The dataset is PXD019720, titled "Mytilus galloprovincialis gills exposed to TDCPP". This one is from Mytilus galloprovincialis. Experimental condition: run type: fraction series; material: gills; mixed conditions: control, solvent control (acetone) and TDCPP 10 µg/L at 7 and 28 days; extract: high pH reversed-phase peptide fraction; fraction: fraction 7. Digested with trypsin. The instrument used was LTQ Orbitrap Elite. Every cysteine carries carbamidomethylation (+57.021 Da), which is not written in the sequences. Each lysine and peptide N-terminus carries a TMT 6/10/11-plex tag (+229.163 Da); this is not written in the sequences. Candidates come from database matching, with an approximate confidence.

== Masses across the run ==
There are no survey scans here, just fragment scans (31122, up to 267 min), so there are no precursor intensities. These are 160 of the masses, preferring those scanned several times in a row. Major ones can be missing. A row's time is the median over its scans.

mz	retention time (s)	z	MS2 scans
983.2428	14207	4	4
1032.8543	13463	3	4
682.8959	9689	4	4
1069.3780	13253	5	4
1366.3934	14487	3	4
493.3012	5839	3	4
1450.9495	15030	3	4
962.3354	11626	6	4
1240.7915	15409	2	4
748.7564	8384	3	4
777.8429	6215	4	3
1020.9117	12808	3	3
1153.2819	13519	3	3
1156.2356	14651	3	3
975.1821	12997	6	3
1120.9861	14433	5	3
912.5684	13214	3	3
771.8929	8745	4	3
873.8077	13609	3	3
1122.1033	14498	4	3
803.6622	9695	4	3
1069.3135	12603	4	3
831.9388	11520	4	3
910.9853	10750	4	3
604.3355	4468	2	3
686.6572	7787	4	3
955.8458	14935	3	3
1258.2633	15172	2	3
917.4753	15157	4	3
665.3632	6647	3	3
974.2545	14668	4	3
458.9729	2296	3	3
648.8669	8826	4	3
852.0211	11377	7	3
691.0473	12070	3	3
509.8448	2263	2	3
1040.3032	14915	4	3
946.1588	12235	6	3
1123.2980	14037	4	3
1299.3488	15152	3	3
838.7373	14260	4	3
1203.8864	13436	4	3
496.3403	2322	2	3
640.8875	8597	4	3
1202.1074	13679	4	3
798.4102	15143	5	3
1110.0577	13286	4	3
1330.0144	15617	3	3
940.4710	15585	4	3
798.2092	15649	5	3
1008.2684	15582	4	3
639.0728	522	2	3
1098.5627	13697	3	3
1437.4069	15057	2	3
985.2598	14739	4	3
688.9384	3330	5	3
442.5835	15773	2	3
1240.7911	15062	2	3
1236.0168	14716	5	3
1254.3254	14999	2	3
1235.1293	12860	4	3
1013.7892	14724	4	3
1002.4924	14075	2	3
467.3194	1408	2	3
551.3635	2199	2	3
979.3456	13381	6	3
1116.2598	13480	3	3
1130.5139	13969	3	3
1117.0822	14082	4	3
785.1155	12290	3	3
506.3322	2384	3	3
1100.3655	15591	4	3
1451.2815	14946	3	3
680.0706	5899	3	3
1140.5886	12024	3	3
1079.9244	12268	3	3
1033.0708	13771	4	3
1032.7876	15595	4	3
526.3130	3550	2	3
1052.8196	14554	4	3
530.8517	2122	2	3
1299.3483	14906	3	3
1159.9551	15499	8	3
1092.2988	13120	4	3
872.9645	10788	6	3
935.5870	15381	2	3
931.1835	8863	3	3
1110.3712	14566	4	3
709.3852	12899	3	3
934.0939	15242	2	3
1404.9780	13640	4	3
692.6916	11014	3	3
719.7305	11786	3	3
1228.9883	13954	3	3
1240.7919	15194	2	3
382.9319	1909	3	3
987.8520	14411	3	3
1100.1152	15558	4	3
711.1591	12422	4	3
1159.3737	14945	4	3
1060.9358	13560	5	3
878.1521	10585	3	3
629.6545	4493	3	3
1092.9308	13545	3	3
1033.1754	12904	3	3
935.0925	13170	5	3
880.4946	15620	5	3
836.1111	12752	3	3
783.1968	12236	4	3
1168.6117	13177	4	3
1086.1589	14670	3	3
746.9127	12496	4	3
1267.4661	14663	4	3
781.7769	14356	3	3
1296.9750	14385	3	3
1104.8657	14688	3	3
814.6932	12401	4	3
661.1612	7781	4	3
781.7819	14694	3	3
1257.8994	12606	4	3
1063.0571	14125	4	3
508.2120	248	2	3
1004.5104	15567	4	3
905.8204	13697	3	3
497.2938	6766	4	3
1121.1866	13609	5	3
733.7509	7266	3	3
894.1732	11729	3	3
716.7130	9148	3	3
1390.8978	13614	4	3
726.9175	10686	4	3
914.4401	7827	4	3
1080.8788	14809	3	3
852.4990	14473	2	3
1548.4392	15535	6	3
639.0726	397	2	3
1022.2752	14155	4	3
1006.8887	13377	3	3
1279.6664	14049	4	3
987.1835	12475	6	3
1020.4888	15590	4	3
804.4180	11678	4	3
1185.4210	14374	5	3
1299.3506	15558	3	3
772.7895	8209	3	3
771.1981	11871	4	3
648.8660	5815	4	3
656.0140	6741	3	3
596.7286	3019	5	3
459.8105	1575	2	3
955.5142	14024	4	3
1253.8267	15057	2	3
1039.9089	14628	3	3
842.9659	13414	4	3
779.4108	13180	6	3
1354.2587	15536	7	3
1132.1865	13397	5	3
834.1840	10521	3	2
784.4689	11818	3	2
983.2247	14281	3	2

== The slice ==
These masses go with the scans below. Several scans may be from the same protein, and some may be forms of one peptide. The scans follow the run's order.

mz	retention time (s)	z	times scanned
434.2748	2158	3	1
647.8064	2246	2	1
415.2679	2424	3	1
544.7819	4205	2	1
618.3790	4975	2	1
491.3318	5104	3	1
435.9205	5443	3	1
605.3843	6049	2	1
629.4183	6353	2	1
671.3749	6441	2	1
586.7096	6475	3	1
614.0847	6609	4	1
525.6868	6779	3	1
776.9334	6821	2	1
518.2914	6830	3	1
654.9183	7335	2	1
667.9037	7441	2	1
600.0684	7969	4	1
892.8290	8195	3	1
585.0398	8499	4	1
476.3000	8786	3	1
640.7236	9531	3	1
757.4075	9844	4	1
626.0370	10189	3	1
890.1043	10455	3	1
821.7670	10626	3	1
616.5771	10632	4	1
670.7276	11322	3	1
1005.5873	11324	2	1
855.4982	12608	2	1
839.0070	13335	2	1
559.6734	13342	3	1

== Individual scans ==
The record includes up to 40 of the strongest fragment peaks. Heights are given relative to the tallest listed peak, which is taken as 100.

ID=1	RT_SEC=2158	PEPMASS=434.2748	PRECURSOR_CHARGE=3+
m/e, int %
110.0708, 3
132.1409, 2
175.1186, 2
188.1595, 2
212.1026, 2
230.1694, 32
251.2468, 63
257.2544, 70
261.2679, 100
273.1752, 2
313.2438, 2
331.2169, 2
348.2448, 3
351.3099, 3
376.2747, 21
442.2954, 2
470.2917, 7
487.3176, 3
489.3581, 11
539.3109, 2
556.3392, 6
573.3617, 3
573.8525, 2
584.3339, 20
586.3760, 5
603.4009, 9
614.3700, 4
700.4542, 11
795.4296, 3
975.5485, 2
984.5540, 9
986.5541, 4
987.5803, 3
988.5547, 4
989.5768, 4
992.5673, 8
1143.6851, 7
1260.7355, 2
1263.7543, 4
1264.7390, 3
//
Peptide: TRNPNLK
Confidence: firm
From: Chitinase (MGAL_10B011219, A0A8B6E560)
Peak labels:
mz,ion
376.2747,y1
489.3581,y2
603.4009,y3
700.4542,y4
331.2169,b1
487.3176,b2
586.3760,y3-NH3
470.2917,b2-NH3
584.3339,b3-NH3
795.4296,b5-NH3
573.3617,a3
230.1694,whole tag

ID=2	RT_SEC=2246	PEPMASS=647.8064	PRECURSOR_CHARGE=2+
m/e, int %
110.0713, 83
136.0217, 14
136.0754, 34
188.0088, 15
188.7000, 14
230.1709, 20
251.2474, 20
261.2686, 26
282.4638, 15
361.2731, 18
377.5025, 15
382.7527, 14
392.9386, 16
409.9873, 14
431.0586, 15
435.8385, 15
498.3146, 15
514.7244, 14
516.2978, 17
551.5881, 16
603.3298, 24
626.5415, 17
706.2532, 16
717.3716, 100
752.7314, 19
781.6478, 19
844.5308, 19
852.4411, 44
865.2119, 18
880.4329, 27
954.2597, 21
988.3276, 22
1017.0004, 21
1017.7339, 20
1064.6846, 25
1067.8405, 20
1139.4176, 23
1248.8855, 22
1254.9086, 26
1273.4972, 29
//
Peptide: QASSNYHQM
Confidence: good
From: Uncharacterized protein (MGAL_10B018942, A0A8B6H114)
Peak labels:
mz,ion
516.2978,b3
603.3298,b4
717.3716,b5
880.4329,b6
852.4411,a6
110.0713,Imm-H
136.0754,Imm-Y
230.1709,whole tag

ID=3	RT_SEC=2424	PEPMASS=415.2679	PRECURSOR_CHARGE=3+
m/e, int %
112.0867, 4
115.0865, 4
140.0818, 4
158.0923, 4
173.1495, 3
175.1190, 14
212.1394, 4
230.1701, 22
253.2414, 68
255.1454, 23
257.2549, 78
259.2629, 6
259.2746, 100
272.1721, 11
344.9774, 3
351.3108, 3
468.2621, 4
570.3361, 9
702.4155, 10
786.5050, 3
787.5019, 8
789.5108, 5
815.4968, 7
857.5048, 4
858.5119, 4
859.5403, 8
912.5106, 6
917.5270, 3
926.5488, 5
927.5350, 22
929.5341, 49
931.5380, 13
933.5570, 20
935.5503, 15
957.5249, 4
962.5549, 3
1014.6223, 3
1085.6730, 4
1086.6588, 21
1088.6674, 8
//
Peptide: SKGQLPR
Confidence: good
From: E1 ubiquitin-activating enzyme (MGAL_10B049942, A0A8B6GA99)
Peak labels:
mz,ion
175.1190,y1
272.1721,y2
570.3361,y5
859.5403,b4
158.0923,y1-NH3
255.1454,y2-NH3
112.0867,Imm-R-NH3
230.1701,whole tag

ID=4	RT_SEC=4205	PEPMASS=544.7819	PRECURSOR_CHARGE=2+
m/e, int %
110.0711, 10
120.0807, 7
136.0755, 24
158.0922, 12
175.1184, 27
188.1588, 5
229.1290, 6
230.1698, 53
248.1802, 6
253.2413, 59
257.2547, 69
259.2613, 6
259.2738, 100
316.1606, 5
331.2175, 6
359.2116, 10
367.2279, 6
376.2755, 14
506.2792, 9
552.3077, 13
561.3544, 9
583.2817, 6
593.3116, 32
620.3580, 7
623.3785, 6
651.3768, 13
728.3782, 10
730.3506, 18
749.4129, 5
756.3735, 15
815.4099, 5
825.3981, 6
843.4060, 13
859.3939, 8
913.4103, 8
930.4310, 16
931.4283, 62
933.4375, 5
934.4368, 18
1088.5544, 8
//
Peptide: EFSYSAR
Confidence: firm
From: E1 ubiquitin-activating enzyme (MGAL_10B049942, A0A8B6GA99)
Peak labels:
mz,ion
175.1184,y1
583.2817,y5
730.3506,y6
359.2116,b1
506.2792,b2
593.3116,b3
756.3735,b4
843.4060,b5
158.0922,y1-NH3
229.1290,y2-NH3
316.1606,y3-NH3
825.3981,b5-H2O
331.2175,a1
728.3782,a4
815.4099,a5
1088.5544,precursor
120.0807,Imm-F
136.0755,Imm-Y
230.1698,whole tag

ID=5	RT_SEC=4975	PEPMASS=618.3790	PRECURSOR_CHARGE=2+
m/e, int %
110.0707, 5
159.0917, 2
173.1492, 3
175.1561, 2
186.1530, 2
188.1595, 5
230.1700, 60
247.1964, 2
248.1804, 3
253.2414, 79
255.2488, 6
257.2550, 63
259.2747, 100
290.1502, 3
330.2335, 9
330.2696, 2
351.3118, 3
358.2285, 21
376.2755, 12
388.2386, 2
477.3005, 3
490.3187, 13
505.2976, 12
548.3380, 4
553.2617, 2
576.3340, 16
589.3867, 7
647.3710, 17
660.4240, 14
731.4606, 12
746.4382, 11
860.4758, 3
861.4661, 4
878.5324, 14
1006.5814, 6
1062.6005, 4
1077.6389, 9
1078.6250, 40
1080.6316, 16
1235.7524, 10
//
Peptide: QFAAVNK
Confidence: firm
From: C-type lectin domain-containing protein (MGAL_10B070373, A0A8B6HEU0)
Peak labels:
mz,ion
376.2755,y1
490.3187,y2
589.3867,y3
660.4240,y4
731.4606,y5
878.5324,y6
358.2285,b1
505.2976,b2
576.3340,b3
647.3710,b4
746.4382,b5
860.4758,b6
330.2335,a1
477.3005,a2
548.3380,a3
1235.7524,precursor
290.1502,FAA internal
230.1700,whole tag

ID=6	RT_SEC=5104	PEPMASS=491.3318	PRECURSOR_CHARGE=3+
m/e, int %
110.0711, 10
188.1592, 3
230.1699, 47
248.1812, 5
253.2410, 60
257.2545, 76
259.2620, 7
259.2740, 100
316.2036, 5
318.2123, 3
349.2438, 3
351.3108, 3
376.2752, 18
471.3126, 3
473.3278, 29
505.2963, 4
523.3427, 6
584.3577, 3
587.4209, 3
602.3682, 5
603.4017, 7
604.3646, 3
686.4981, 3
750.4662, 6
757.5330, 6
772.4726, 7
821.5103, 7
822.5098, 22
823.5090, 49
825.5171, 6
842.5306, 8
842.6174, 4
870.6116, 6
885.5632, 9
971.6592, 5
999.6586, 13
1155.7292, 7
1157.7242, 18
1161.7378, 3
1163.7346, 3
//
Peptide: KLGLEPK
Confidence: firm
From: 3-hydroxyisobutyrate dehydrogenase (MGAL_10B085375, A0A8B6EHW7)
Peak labels:
mz,ion
376.2752,y1
473.3278,y2
602.3682,y3
772.4726,y5
885.5632,y6
587.4209,b1
757.5330,b3
870.6116,b4
999.6586,b5
584.3577,y3-H2O
842.6174,a4
971.6592,a5
230.1699,whole tag

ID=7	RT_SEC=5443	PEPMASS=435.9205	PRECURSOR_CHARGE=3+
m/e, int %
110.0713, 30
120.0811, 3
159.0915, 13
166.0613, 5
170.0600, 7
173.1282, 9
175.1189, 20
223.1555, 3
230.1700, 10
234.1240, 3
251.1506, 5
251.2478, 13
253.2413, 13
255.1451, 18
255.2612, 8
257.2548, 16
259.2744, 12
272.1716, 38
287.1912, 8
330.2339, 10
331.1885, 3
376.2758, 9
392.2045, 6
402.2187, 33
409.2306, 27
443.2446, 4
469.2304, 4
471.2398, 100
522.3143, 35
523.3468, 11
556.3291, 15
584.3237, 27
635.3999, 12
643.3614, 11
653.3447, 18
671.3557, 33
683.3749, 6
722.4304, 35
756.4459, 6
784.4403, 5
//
Peptide: unknown

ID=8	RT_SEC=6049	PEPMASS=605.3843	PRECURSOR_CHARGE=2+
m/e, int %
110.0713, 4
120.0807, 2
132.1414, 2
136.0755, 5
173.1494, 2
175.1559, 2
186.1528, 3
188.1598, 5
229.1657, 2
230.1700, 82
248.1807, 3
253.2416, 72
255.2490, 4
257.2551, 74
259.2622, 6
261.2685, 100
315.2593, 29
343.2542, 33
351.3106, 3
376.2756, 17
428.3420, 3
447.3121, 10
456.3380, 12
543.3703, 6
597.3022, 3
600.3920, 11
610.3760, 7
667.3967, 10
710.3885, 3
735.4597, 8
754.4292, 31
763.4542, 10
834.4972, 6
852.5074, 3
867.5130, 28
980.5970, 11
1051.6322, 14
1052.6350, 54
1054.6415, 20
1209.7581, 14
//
Peptide: IISGYAK
Confidence: firm
From: Transglutaminase-like domain-containing protein (MGAL_10B086807, A0A8B6H439)
Peak labels:
mz,ion
376.2756,y1
447.3121,y2
610.3760,y3
667.3967,y4
754.4292,y5
867.5130,y6
343.2542,b1
456.3380,b2
543.3703,b3
600.3920,b4
763.4542,b5
834.4972,b6
315.2593,a1
428.3420,a2
735.4597,a5
1209.7581,precursor
136.0755,Imm-Y
230.1700,whole tag

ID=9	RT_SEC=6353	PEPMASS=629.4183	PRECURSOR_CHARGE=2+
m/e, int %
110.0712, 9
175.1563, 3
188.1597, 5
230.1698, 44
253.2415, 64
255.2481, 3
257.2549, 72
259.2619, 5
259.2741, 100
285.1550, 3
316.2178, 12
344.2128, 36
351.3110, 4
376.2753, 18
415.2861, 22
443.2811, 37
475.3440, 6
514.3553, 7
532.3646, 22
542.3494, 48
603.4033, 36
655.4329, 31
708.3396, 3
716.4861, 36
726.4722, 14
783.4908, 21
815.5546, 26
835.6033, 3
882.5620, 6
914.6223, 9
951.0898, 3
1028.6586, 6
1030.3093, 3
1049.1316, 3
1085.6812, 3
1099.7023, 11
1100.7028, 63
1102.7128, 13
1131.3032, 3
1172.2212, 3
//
Peptide: NVVLAGVK
Confidence: firm
From: E1 ubiquitin-activating enzyme (MGAL_10B049942, A0A8B6GA99)
Peak labels:
mz,ion
376.2753,y1
475.3440,y2
532.3646,y3
603.4033,y4
716.4861,y5
815.5546,y6
914.6223,y7
344.2128,b1
443.2811,b2
542.3494,b3
655.4329,b4
726.4722,b5
783.4908,b6
882.5620,b7
316.2178,a1
415.2861,a2
514.3553,a3
230.1698,whole tag

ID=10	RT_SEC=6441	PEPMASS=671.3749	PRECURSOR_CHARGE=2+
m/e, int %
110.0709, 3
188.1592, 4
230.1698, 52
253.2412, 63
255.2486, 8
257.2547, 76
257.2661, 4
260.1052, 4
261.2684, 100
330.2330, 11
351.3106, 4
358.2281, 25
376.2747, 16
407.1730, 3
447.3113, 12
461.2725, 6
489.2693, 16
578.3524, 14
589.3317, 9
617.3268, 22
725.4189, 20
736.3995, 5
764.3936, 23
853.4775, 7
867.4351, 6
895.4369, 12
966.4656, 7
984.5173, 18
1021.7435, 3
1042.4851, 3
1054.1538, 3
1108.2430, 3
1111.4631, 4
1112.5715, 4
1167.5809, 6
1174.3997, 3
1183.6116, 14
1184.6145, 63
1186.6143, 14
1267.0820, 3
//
Peptide: QMQFMAK
Confidence: firm
From: Transglutaminase-like domain-containing protein (MGAL_10B086807, A0A8B6H439)
Peak labels:
mz,ion
376.2747,y1
447.3113,y2
578.3524,y3
725.4189,y4
853.4775,y5
984.5173,y6
358.2281,b1
489.2693,b2
617.3268,b3
764.3936,b4
895.4369,b5
966.4656,b6
330.2330,a1
461.2725,a2
589.3317,a3
736.3995,a4
867.4351,a5
407.1730,MQF internal
230.1698,whole tag

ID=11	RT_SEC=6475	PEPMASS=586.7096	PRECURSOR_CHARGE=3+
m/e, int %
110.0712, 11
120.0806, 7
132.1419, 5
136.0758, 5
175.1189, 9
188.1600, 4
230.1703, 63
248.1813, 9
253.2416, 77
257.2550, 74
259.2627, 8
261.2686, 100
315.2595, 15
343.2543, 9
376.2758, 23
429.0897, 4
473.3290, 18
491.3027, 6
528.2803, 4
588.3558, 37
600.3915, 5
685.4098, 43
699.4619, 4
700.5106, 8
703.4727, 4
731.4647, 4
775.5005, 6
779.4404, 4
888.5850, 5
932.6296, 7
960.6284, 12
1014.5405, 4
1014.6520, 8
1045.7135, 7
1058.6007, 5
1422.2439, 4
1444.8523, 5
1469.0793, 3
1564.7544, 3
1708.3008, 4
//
Peptide: IKPYLPPDK
Confidence: firm
From: Ubiquitin-like-conjugating enzyme ATG3 (MGAL_10B008889, A0A8B6HFH4)
Peak labels:
mz,ion
376.2758,y1
491.3027,y2
588.3558,y3
685.4098,y4
1058.6007,y7
343.2543,b1
700.5106,b2
960.6284,b4
315.2595,a1
932.6296,a4
731.4647,KPYL internal
136.0758,Imm-Y
230.1703,whole tag

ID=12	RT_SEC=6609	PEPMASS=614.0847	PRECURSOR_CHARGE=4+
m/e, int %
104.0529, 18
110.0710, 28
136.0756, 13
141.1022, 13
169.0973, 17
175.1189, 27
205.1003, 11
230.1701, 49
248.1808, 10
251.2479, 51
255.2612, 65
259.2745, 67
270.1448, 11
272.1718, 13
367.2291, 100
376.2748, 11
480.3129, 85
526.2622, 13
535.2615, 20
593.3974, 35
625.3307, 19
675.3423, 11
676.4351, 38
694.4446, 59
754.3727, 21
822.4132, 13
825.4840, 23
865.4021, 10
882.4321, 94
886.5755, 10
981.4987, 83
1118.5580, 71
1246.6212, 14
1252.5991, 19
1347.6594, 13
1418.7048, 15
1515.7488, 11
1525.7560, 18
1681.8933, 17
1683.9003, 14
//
Peptide: HIITMLPATQHVQEVYTSR
Confidence: firm
From: 3-hydroxyisobutyrate dehydrogenase (MGAL_10B085375, A0A8B6EHW7)
Peak labels:
mz,ion
175.1189,y1
526.2622,y4
625.3307,y5
754.3727,y6
882.4321,y7
981.4987,y8
1118.5580,y9
1246.6212,y10
1347.6594,y11
1418.7048,y12
1515.7488,y13
367.2291,b1
480.3129,b2
593.3974,b3
694.4446,b4
825.4840,b5
865.4021,y7-NH3
676.4351,b4-H2O
141.1022,PA-CO internal
169.0973,PA internal
270.1448,PAT internal
535.2615,PATQH internal
104.0529,Imm-M
110.0710,Imm-H
136.0756,Imm-Y
230.1701,whole tag

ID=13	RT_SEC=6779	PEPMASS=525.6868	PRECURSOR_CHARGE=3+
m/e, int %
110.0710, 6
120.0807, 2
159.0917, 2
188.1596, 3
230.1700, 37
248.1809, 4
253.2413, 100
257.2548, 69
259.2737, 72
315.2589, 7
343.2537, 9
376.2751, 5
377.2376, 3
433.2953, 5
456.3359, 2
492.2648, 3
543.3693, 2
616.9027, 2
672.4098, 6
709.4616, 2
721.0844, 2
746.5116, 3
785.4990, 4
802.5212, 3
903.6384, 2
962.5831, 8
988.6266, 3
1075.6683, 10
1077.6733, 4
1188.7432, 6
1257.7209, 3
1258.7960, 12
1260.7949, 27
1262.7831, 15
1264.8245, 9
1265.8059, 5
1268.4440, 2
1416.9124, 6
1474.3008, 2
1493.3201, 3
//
Peptide: IISELKGK
Confidence: good
From: Large ribosomal subunit protein P2 (p2, B6ZCB1)
Peak labels:
mz,ion
376.2751,y1
433.2953,y2
903.6384,y4
616.9027,y7^2+
343.2537,b1
456.3359,b2
543.3693,b3
672.4098,b4
785.4990,b5
315.2589,a1
230.1700,whole tag

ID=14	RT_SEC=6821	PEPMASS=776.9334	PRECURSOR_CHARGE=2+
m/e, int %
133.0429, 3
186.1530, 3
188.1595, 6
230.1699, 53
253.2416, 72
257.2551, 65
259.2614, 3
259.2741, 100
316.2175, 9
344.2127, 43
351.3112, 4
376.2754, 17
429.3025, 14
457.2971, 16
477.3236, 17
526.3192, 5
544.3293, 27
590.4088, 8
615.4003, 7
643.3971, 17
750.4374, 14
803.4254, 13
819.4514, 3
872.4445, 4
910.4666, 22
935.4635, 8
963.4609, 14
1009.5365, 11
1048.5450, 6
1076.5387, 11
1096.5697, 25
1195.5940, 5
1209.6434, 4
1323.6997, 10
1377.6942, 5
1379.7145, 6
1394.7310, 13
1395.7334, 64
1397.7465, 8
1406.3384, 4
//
Peptide: NISVCCLTK
Confidence: firm
From: Lethal(2) giant larvae protein (MGAL_10B029402, A0A8B6C278)
Peak labels:
mz,ion
376.2754,y1
477.3236,y2
590.4088,y3
750.4374,y4
910.4666,y5
1009.5365,y6
1096.5697,y7
1209.6434,y8
344.2127,b1
457.2971,b2
544.3293,b3
643.3971,b4
803.4254,b5
963.4609,b6
1076.5387,b7
526.3192,b3-H2O
316.2175,a1
429.3025,a2
615.4003,a4
935.4635,a6
1048.5450,a7
133.0429,Imm-C(cam)
230.1699,whole tag

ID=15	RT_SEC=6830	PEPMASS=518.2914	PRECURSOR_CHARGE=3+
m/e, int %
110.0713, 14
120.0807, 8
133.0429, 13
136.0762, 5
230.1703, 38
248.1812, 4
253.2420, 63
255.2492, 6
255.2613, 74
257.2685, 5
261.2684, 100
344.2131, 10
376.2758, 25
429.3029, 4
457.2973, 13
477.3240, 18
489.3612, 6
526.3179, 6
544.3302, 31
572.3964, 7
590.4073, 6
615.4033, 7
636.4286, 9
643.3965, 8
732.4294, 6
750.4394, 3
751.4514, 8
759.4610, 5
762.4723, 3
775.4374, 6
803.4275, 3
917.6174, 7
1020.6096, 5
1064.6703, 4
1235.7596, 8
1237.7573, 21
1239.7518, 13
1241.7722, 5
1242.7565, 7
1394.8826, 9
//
The same neutral mass as scan 14, in a different charge state and at about the same time. Shared peaks include scan 14's b2, b3, b4, b5, y1, y2, y3 and y4.
Peptide: NISVCCLTK
Confidence: firm
From: Lethal(2) giant larvae protein (MGAL_10B029402, A0A8B6C278)
Peak labels:
mz,ion
376.2758,y1
477.3240,y2
590.4073,y3
750.4394,y4
344.2131,b1
457.2973,b2
544.3302,b3
643.3965,b4
803.4275,b5
572.3964,y3-H2O
732.4294,y4-H2O
526.3179,b3-H2O
429.3029,a2
615.4033,a4
775.4374,a5
133.0429,Imm-C(cam)
230.1703,whole tag

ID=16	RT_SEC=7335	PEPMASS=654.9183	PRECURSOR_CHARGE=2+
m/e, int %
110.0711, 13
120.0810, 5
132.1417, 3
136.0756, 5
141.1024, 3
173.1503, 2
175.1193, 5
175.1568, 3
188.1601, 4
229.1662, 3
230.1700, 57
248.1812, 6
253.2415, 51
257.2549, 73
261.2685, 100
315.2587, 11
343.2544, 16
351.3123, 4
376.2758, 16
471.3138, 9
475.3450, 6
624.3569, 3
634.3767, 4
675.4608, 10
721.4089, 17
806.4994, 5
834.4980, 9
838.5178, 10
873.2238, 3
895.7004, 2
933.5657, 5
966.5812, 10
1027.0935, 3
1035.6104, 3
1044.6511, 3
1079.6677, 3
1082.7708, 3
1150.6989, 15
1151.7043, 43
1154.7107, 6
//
Peptide: LQYSLVK
Confidence: firm
From: Methionine synthase (MGAL_10B090040, A0A8B6H6W0)
Peak labels:
mz,ion
376.2758,y1
475.3450,y2
675.4608,y4
838.5178,y5
966.5812,y6
343.2544,b1
471.3138,b2
634.3767,b3
721.4089,b4
834.4980,b5
933.5657,b6
315.2587,a1
806.4994,a5
136.0756,Imm-Y
230.1700,whole tag

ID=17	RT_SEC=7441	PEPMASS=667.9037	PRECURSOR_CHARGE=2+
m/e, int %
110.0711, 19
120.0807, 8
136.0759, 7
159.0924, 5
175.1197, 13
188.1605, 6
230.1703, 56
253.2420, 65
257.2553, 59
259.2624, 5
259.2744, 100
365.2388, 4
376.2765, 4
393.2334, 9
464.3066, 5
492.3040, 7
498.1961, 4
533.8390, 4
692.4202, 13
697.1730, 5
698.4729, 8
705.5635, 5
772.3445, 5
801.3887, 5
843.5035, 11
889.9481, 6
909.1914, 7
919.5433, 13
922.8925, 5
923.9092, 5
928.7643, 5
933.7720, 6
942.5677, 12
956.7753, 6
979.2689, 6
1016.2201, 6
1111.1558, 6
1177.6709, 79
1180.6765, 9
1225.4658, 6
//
Peptide: YVISVAGIQR
Confidence: firm
From: P/Homo B domain-containing protein (MGAL_10B091026, A0A8B6F6W8)
Peak labels:
mz,ion
175.1197,y1
843.5035,y8
942.5677,y9
393.2334,b1
492.3040,b2
692.4202,b4
919.5433,b7
365.2388,a1
464.3066,a2
136.0759,Imm-Y
230.1703,whole tag

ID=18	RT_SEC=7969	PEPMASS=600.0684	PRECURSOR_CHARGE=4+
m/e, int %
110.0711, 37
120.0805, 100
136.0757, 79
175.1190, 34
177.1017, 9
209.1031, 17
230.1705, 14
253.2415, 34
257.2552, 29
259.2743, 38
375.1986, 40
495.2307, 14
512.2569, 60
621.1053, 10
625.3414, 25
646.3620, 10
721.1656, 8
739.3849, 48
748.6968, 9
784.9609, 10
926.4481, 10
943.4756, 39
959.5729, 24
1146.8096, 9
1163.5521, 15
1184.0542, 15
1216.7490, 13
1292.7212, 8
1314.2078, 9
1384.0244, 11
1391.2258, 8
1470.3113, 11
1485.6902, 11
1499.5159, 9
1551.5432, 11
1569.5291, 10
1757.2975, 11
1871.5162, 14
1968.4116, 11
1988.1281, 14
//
Peptide: KWADFQGYGFNLHAER
Confidence: firm
From: Na(+)/H(+) exchange regulatory cofactor NHE-RF1 (MGAL_10B090183, A0A8B6EU84)
Peak labels:
mz,ion
175.1190,y1
375.1986,y3
512.2569,y4
625.3414,y5
739.3849,y6
943.4756,y8
1163.5521,y10
959.5729,b4
646.3620,b7^2+
495.2307,y4-NH3
926.4481,y8-NH3
209.1031,HA internal
110.0711,Imm-H
120.0805,Imm-F
136.0757,Imm-Y
230.1705,whole tag

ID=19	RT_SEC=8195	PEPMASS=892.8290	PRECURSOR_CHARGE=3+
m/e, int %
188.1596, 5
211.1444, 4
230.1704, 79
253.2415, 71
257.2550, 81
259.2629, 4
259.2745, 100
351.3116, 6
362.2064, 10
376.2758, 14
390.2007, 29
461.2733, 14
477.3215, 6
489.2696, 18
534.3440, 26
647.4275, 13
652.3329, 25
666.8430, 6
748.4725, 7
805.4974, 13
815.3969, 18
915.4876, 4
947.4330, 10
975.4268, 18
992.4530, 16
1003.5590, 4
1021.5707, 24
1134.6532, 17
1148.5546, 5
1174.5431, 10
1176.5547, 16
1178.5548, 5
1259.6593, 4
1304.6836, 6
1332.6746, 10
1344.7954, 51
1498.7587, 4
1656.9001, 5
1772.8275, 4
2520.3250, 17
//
Peptide: CVYYCKPLLESGTLGTK
Confidence: firm
From: E1 ubiquitin-activating enzyme (MGAL_10B049942, A0A8B6GA99)
Peak labels:
mz,ion
376.2758,y1
477.3215,y2
534.3440,y3
647.4275,y4
748.4725,y5
805.4974,y6
1021.5707,y8
1134.6532,y9
1344.7954,y11
390.2007,b1
489.2696,b2
652.3329,b3
815.3969,b4
975.4268,b5
1332.6746,b6
666.8430,b6^2+
1003.5590,y8-H2O
362.2064,a1
461.2733,a2
947.4330,a5
1304.6836,a6
211.1444,PL internal
230.1704,whole tag

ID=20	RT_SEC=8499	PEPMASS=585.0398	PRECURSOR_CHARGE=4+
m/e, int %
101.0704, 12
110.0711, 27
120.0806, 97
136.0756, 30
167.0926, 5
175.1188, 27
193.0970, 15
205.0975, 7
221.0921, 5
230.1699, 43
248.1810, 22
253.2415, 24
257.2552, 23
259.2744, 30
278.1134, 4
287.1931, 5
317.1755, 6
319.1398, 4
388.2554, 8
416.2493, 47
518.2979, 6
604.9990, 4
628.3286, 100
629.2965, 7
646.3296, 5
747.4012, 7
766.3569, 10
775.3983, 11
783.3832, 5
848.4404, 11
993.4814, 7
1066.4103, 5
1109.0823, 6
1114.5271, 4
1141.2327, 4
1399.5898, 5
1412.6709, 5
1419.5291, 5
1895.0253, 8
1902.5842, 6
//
Peptide: WPDFQGYGFNLHAERDR
Confidence: good
From: Na(+)/H(+) exchange regulatory cofactor NHE-RF1 (MGAL_10B090183, A0A8B6EU84)
Peak labels:
mz,ion
175.1188,y1
646.3296,y5
783.3832,y6
416.2493,b1
628.3286,b3
775.3983,b4
629.2965,y5-NH3
766.3569,y6-NH3
993.4814,y8-NH3
388.2554,a1
747.4012,a4
193.0970,GY-CO internal
205.0975,GF internal
221.0921,GY internal
278.1134,GYG internal
319.1398,GFN internal
101.0704,Imm-Q
110.0711,Imm-H
120.0806,Imm-F
136.0756,Imm-Y
230.1699,whole tag

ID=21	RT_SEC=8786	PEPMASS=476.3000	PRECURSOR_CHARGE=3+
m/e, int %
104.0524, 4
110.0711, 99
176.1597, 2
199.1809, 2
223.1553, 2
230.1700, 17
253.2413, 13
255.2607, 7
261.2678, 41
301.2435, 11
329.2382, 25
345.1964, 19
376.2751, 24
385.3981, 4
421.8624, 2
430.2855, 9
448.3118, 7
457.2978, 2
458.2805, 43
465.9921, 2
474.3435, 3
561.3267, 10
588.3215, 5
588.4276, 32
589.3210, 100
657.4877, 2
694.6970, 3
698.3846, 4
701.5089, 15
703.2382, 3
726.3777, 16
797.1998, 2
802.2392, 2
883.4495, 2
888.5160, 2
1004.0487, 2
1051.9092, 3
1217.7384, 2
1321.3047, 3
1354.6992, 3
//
Peptide: DIMHLLVK
Confidence: firm
From: P/Homo B domain-containing protein (MGAL_10B091026, A0A8B6F6W8)
Peak labels:
mz,ion
376.2751,y1
588.4276,y3
701.5089,y4
345.1964,b1
458.2805,b2
589.3210,b3
726.3777,b4
430.2855,a2
561.3267,a3
698.3846,a4
104.0524,Imm-M
110.0711,Imm-H
230.1700,whole tag

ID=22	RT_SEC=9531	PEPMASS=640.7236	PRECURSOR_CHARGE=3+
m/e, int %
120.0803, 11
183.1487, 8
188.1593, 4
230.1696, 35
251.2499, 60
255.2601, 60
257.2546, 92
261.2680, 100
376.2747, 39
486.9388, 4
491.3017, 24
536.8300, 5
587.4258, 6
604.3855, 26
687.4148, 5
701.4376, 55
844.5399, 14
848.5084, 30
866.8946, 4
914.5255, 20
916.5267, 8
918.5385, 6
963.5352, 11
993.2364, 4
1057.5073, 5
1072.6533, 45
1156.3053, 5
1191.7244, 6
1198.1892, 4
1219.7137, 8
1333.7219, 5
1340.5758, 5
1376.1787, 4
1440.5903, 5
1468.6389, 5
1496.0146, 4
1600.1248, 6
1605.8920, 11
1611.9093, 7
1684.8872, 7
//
Peptide: KWALDFPLDK
Confidence: firm
From: Uncharacterized protein (MGAL_10B008668, A0A8B6BGP5)
Peak labels:
mz,ion
376.2747,y1
491.3017,y2
604.3855,y3
701.4376,y4
848.5084,y5
963.5352,y6
1333.7219,y9
587.4258,b1
844.5399,b3
1072.6533,b5
536.8300,b5^2+
1219.7137,b6
1191.7244,a6
120.0803,Imm-F
230.1696,whole tag

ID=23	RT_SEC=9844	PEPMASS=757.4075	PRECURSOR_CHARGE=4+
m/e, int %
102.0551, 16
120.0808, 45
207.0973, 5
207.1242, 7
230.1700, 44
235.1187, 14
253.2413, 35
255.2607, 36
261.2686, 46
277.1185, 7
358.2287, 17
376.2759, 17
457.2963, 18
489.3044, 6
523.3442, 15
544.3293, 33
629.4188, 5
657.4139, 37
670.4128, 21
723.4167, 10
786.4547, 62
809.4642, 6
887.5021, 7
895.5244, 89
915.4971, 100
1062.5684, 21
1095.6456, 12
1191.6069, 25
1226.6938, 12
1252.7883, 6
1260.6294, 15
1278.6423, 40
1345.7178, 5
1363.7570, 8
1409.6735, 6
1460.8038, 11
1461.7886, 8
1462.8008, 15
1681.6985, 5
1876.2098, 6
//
Peptide: QVSLEEFESMPHMKPQFFK
Confidence: firm
From: Transglutaminase-like domain-containing protein (MGAL_10B086807, A0A8B6H439)
Peak labels:
mz,ion
376.2759,y1
523.3442,y2
670.4128,y3
895.5244,y5
1252.7883,y6
809.4642,y9^2+
358.2287,b1
457.2963,b2
544.3293,b3
657.4139,b4
786.4547,b5
915.4971,b6
1062.5684,b7
1191.6069,b8
1278.6423,b9
1409.6735,b10
1260.6294,b9-H2O
629.4188,a4
887.5021,a6
207.1242,PH-CO internal
235.1187,PH internal
277.1185,EF internal
489.3044,MK internal
723.4167,PHMK internal
102.0551,Imm-E
120.0808,Imm-F
230.1700,whole tag

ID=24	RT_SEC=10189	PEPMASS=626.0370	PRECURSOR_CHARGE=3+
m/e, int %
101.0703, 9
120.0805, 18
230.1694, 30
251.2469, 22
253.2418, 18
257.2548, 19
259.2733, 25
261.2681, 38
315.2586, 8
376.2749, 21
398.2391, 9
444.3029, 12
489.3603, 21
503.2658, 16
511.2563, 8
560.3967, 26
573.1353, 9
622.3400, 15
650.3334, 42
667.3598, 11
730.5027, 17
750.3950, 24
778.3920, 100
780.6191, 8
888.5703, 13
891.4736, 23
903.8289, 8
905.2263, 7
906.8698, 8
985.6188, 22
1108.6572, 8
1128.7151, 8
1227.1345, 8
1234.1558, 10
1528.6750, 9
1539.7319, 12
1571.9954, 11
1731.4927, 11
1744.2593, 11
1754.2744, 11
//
Peptide: ADSFQIPGTGLALK
Confidence: firm
From: Uncharacterized protein (MGAL_10B013248, A0A8B6HHL6)
Peak labels:
mz,ion
376.2749,y1
489.3603,y2
560.3967,y3
730.5027,y5
888.5703,y7
985.6188,y8
503.2658,b3
650.3334,b4
778.3920,b5
891.4736,b6
622.3400,a4
750.3950,a5
101.0703,Imm-Q
120.0805,Imm-F
230.1694,whole tag

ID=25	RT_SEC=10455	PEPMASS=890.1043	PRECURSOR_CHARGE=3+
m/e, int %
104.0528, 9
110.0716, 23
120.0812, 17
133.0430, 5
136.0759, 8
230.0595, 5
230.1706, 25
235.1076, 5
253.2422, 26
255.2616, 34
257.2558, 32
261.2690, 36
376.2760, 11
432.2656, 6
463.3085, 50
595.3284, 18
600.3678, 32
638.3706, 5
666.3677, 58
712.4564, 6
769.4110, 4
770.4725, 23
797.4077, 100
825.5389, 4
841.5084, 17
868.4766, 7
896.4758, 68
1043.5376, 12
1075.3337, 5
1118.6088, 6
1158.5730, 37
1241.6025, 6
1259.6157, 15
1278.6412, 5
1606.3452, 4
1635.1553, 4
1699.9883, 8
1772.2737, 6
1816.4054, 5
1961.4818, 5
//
Peptide: TTYAMVFDTMCNYAGLHSK
Confidence: firm
From: Transglutaminase-like domain-containing protein (MGAL_10B086807, A0A8B6H439)
Peak labels:
mz,ion
376.2760,y1
463.3085,y2
600.3678,y3
770.4725,y5
841.5084,y6
1118.6088,y8
1278.6412,y9
432.2656,b2
595.3284,b3
666.3677,b4
797.4077,b5
896.4758,b6
1043.5376,b7
1158.5730,b8
1259.6157,b9
1241.6025,b9-H2O
638.3706,a4
769.4110,a5
868.4766,a6
235.1076,YA internal
104.0528,Imm-M
110.0716,Imm-H
120.0812,Imm-F
133.0430,Imm-C(cam)
136.0759,Imm-Y
230.1706,whole tag

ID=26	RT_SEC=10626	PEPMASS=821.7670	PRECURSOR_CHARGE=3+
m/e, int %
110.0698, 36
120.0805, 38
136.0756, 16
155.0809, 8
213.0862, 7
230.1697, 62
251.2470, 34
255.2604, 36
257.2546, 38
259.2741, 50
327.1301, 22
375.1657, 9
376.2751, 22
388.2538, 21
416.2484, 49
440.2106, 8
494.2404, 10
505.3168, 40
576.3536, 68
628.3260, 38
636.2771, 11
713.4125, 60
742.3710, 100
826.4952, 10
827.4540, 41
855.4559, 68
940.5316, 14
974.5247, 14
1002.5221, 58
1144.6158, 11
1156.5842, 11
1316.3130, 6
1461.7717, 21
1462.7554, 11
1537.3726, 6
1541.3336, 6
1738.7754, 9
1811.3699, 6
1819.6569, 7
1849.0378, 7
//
Peptide: WPDNIFPGYGFNLHAEK
Confidence: firm
From: Na(+)/H(+) exchange regulatory cofactor NHE-RF1 (MGAL_10B090183, A0A8B6EU84)
Peak labels:
mz,ion
376.2751,y1
505.3168,y2
576.3536,y3
713.4125,y4
826.4952,y5
940.5316,y6
1461.7717,y11
416.2484,b1
628.3260,b3
742.3710,b4
855.4559,b5
1002.5221,b6
388.2538,a1
827.4540,a5
974.5247,a6
155.0809,PG internal
213.0862,PD internal
327.1301,PDN internal
375.1657,PGYG internal
440.2106,PDNI internal
636.2771,PGYGFN internal
110.0698,Imm-H
120.0805,Imm-F
136.0756,Imm-Y
230.1697,whole tag

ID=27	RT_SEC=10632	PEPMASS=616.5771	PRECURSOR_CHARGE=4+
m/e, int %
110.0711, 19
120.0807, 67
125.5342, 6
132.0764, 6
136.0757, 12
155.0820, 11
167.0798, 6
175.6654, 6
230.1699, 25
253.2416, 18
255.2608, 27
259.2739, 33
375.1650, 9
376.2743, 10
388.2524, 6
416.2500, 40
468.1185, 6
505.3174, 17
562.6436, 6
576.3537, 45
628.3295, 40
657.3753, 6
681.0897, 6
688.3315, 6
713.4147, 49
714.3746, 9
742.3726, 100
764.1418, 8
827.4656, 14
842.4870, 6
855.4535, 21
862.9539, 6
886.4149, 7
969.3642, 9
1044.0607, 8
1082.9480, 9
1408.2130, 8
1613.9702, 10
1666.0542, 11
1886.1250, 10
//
Same neutral mass as scan 26, at another charge and at about the same time. Recurring here: that scan's b1, b3, b4, b5, y1, y2, y3 and y4.
Peptide: WPDNIFPGYGFNLHAEK
Confidence: firm
From: Na(+)/H(+) exchange regulatory cofactor NHE-RF1 (MGAL_10B090183, A0A8B6EU84)
Peak labels:
mz,ion
376.2743,y1
505.3174,y2
576.3537,y3
713.4147,y4
416.2500,b1
628.3295,b3
742.3726,b4
855.4535,b5
388.2524,a1
714.3746,a4
827.4656,a5
155.0820,PG internal
375.1650,PGYG internal
110.0711,Imm-H
120.0807,Imm-F
136.0757,Imm-Y
230.1699,whole tag

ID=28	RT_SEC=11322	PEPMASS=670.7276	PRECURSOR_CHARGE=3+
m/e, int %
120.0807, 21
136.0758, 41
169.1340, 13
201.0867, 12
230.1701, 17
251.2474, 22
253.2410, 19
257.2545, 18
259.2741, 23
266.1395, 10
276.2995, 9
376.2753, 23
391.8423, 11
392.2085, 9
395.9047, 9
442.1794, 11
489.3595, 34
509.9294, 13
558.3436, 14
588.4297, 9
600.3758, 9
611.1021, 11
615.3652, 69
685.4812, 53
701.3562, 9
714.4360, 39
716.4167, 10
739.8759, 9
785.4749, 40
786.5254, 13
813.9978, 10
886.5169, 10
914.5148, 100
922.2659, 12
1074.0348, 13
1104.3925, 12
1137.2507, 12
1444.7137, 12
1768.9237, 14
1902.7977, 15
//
Peptide: GSALGVAEYFTPVLK
Confidence: firm
From: Ubiquitin-like-conjugating enzyme ATG3 (MGAL_10B008889, A0A8B6HFH4)
Peak labels:
mz,ion
376.2753,y1
489.3595,y2
588.4297,y3
685.4812,y4
786.5254,y5
558.3436,b4
615.3652,b5
714.4360,b6
785.4749,b7
914.5148,b8
886.5169,a8
201.0867,AE internal
120.0807,Imm-F
136.0758,Imm-Y
230.1701,whole tag

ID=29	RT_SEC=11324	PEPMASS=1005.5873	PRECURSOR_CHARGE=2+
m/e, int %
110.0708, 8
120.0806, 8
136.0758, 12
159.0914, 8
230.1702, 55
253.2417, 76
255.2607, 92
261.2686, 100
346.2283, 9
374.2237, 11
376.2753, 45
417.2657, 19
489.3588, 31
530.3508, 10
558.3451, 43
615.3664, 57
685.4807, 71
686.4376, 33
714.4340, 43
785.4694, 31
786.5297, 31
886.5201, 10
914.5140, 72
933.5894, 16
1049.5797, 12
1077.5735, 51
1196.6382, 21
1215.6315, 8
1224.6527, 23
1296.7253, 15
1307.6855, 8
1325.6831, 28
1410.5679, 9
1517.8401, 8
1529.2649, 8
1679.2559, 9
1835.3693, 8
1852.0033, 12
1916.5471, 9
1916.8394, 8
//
Same neutral mass as scan 28, in a different charge state and at about the same time. Shared peaks include scan 28's b5, b6, b7, b8, y1, y2, y4 and y5.
Peptide: GSALGVAEYFTPVLK
Confidence: firm
From: Ubiquitin-like-conjugating enzyme ATG3 (MGAL_10B008889, A0A8B6HFH4)
Peak labels:
mz,ion
376.2753,y1
489.3588,y2
685.4807,y4
786.5297,y5
933.5894,y6
374.2237,b2
558.3451,b4
615.3664,b5
714.4340,b6
785.4694,b7
914.5140,b8
1077.5735,b9
1224.6527,b10
1325.6831,b11
1307.6855,b11-H2O
346.2283,a2
417.2657,a3
530.3508,a4
686.4376,a6
886.5201,a8
1049.5797,a9
120.0806,Imm-F
136.0758,Imm-Y
230.1702,whole tag

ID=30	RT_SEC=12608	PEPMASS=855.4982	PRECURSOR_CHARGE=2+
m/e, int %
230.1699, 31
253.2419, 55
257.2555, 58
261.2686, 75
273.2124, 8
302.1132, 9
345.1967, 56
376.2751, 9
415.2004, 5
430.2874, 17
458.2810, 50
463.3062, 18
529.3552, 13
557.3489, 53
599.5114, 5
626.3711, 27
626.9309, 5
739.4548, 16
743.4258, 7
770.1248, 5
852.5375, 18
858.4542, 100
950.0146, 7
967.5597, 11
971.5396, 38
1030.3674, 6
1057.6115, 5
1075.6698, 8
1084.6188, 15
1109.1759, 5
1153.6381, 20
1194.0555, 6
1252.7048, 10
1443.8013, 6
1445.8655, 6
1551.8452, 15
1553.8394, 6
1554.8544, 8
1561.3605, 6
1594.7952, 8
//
Peptide: DLVWDLIYSK
Confidence: firm
From: Transglutaminase-like domain-containing protein (MGAL_10B086807, A0A8B6H439)
Peak labels:
mz,ion
376.2751,y1
463.3062,y2
626.3711,y3
739.4548,y4
852.5375,y5
967.5597,y6
1153.6381,y7
1252.7048,y8
345.1967,b1
458.2810,b2
557.3489,b3
743.4258,b4
858.4542,b5
971.5396,b6
1084.6188,b7
430.2874,a2
529.3552,a3
302.1132,WD internal
230.1699,whole tag

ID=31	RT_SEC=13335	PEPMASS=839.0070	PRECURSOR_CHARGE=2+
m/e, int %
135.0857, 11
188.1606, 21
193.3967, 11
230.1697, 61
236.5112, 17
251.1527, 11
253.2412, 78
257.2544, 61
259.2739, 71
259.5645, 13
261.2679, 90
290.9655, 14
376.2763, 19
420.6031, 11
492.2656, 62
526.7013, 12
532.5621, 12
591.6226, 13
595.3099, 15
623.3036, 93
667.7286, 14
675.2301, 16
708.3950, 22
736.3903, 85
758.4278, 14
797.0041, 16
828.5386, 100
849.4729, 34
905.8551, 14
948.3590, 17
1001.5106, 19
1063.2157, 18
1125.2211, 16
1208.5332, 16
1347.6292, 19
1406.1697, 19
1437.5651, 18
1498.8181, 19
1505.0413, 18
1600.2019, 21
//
Peptide: FDMIIPILEK
Confidence: good
From: Integrin-linked kinase (MGAL_10B056091, A0A8B6DHU9)
Peak labels:
mz,ion
376.2763,y1
828.5386,y5
492.2656,b2
623.3036,b3
736.3903,b4
849.4729,b5
595.3099,a3
708.3950,a4
230.1697,whole tag

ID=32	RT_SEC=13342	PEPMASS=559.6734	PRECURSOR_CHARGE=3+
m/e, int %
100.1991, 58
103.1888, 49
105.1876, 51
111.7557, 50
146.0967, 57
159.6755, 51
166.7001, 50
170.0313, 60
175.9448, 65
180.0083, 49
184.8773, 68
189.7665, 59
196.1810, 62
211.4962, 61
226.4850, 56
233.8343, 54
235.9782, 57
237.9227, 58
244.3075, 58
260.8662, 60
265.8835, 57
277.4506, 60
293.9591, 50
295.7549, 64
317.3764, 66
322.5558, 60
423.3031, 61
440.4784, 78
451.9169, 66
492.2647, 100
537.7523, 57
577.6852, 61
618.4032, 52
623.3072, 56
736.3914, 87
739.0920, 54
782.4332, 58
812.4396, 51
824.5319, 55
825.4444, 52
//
Same neutral mass as scan 31, in a different charge state and at about the same time. Shared peaks include scan 31's b2, b3 and b4.
Peptide: FDMIIPILEK
Confidence: good
From: Integrin-linked kinase (MGAL_10B056091, A0A8B6DHU9)
Peak labels:
mz,ion
618.4032,y3
492.2647,b2
623.3072,b3
736.3914,b4

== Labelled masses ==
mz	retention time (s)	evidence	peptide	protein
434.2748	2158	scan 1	TRNPNLK	Chitinase (A0A8B6E560)
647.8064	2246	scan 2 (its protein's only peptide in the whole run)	QASSNYHQM	Uncharacterized protein (A0A8B6H114) (rests on one peptide)
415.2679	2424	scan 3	SKGQLPR	E1 ubiquitin-activating enzyme (A0A8B6GA99)
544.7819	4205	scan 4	EFSYSAR	E1 ubiquitin-activating enzyme (A0A8B6GA99)
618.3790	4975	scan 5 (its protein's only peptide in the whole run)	QFAAVNK	C-type lectin domain-containing protein (A0A8B6HEU0) (rests on one peptide)
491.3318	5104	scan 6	KLGLEPK	3-hydroxyisobutyrate dehydrogenase (A0A8B6EHW7)
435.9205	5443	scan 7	not assigned	-
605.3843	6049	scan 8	IISGYAK	Transglutaminase-like domain-containing protein (A0A8B6H439)
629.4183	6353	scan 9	NVVLAGVK	E1 ubiquitin-activating enzyme (A0A8B6GA99)
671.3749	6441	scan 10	QMQFMAK	Transglutaminase-like domain-containing protein (A0A8B6H439)
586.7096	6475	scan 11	IKPYLPPDK	Ubiquitin-like-conjugating enzyme ATG3 (A0A8B6HFH4)
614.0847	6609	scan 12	HIITMLPATQHVQEVYTSR	3-hydroxyisobutyrate dehydrogenase (A0A8B6EHW7)
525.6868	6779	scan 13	IISELKGK	Large ribosomal subunit protein P2 (B6ZCB1)
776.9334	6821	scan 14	NISVCCLTK	Lethal(2) giant larvae protein (A0A8B6C278)
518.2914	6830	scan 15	NISVCCLTK	Lethal(2) giant larvae protein (A0A8B6C278)
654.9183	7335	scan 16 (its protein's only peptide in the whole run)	LQYSLVK	Methionine synthase (A0A8B6H6W0) (rests on one peptide)
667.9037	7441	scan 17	YVISVAGIQR	P/Homo B domain-containing protein (A0A8B6F6W8)
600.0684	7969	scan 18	KWADFQGYGFNLHAER	Na(+)/H(+) exchange regulatory cofactor NHE-RF1 (A0A8B6EU84)
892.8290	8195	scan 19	CVYYCKPLLESGTLGTK	E1 ubiquitin-activating enzyme (A0A8B6GA99)
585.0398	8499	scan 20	WPDFQGYGFNLHAERDR	Na(+)/H(+) exchange regulatory cofactor NHE-RF1 (A0A8B6EU84)
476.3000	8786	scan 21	DIMHLLVK	P/Homo B domain-containing protein (A0A8B6F6W8)
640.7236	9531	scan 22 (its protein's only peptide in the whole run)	KWALDFPLDK	Uncharacterized protein (A0A8B6BGP5) (rests on one peptide)
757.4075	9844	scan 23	QVSLEEFESMPHMKPQFFK	Transglutaminase-like domain-containing protein (A0A8B6H439)
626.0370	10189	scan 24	ADSFQIPGTGLALK	Uncharacterized protein (A0A8B6HHL6)
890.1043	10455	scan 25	TTYAMVFDTMCNYAGLHSK	Transglutaminase-like domain-containing protein (A0A8B6H439)
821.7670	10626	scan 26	WPDNIFPGYGFNLHAEK	Na(+)/H(+) exchange regulatory cofactor NHE-RF1 (A0A8B6EU84)
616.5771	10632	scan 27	WPDNIFPGYGFNLHAEK	Na(+)/H(+) exchange regulatory cofactor NHE-RF1 (A0A8B6EU84)
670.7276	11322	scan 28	GSALGVAEYFTPVLK	Ubiquitin-like-conjugating enzyme ATG3 (A0A8B6HFH4)
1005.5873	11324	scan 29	GSALGVAEYFTPVLK	Ubiquitin-like-conjugating enzyme ATG3 (A0A8B6HFH4)
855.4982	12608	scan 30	DLVWDLIYSK	Transglutaminase-like domain-containing protein (A0A8B6H439)
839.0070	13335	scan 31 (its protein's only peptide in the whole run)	FDMIIPILEK	Integrin-linked kinase (A0A8B6DHU9) (rests on one peptide)
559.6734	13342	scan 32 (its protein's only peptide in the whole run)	FDMIIPILEK	Integrin-linked kinase (A0A8B6DHU9) (rests on one peptide)

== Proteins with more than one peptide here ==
- Scans 3, 4, 9 and 19: 4 peptides of E1 ubiquitin-activating enzyme (MGAL_10B049942, A0A8B6GA99). These scans cover residues 94-101, 322-328, 363-369 and 567-583 of its 1039 residues.
- Scans 6 and 12: 2 peptides of 3-hydroxyisobutyrate dehydrogenase (MGAL_10B085375, A0A8B6EHW7). These scans cover residues 101-119 and 236-242 of its 341 residues.
- Scans 8, 10, 23, 25 and 30: 5 peptides of Transglutaminase-like domain-containing protein (MGAL_10B086807, A0A8B6H439). These scans cover residues 670-679, 725-750, 833-851 and 1011-1017 of its 1306 residues.
- Scans 11, 28 and 29: 2 peptides of Ubiquitin-like-conjugating enzyme ATG3 (MGAL_10B008889, A0A8B6HFH4). These scans cover residues 10-24 and 63-71 of its 315 residues.
- Scans 17 and 21: 2 peptides of P/Homo B domain-containing protein (MGAL_10B091026, A0A8B6F6W8). These scans cover residues 297-306 and 378-385 of its 631 residues.
- Scans 18, 20, 26 and 27: 3 peptides of Na(+)/H(+) exchange regulatory cofactor NHE-RF1 (MGAL_10B090183, A0A8B6EU84). These scans cover residues 16-32, 203-219 and 341-356 of its 531 residues.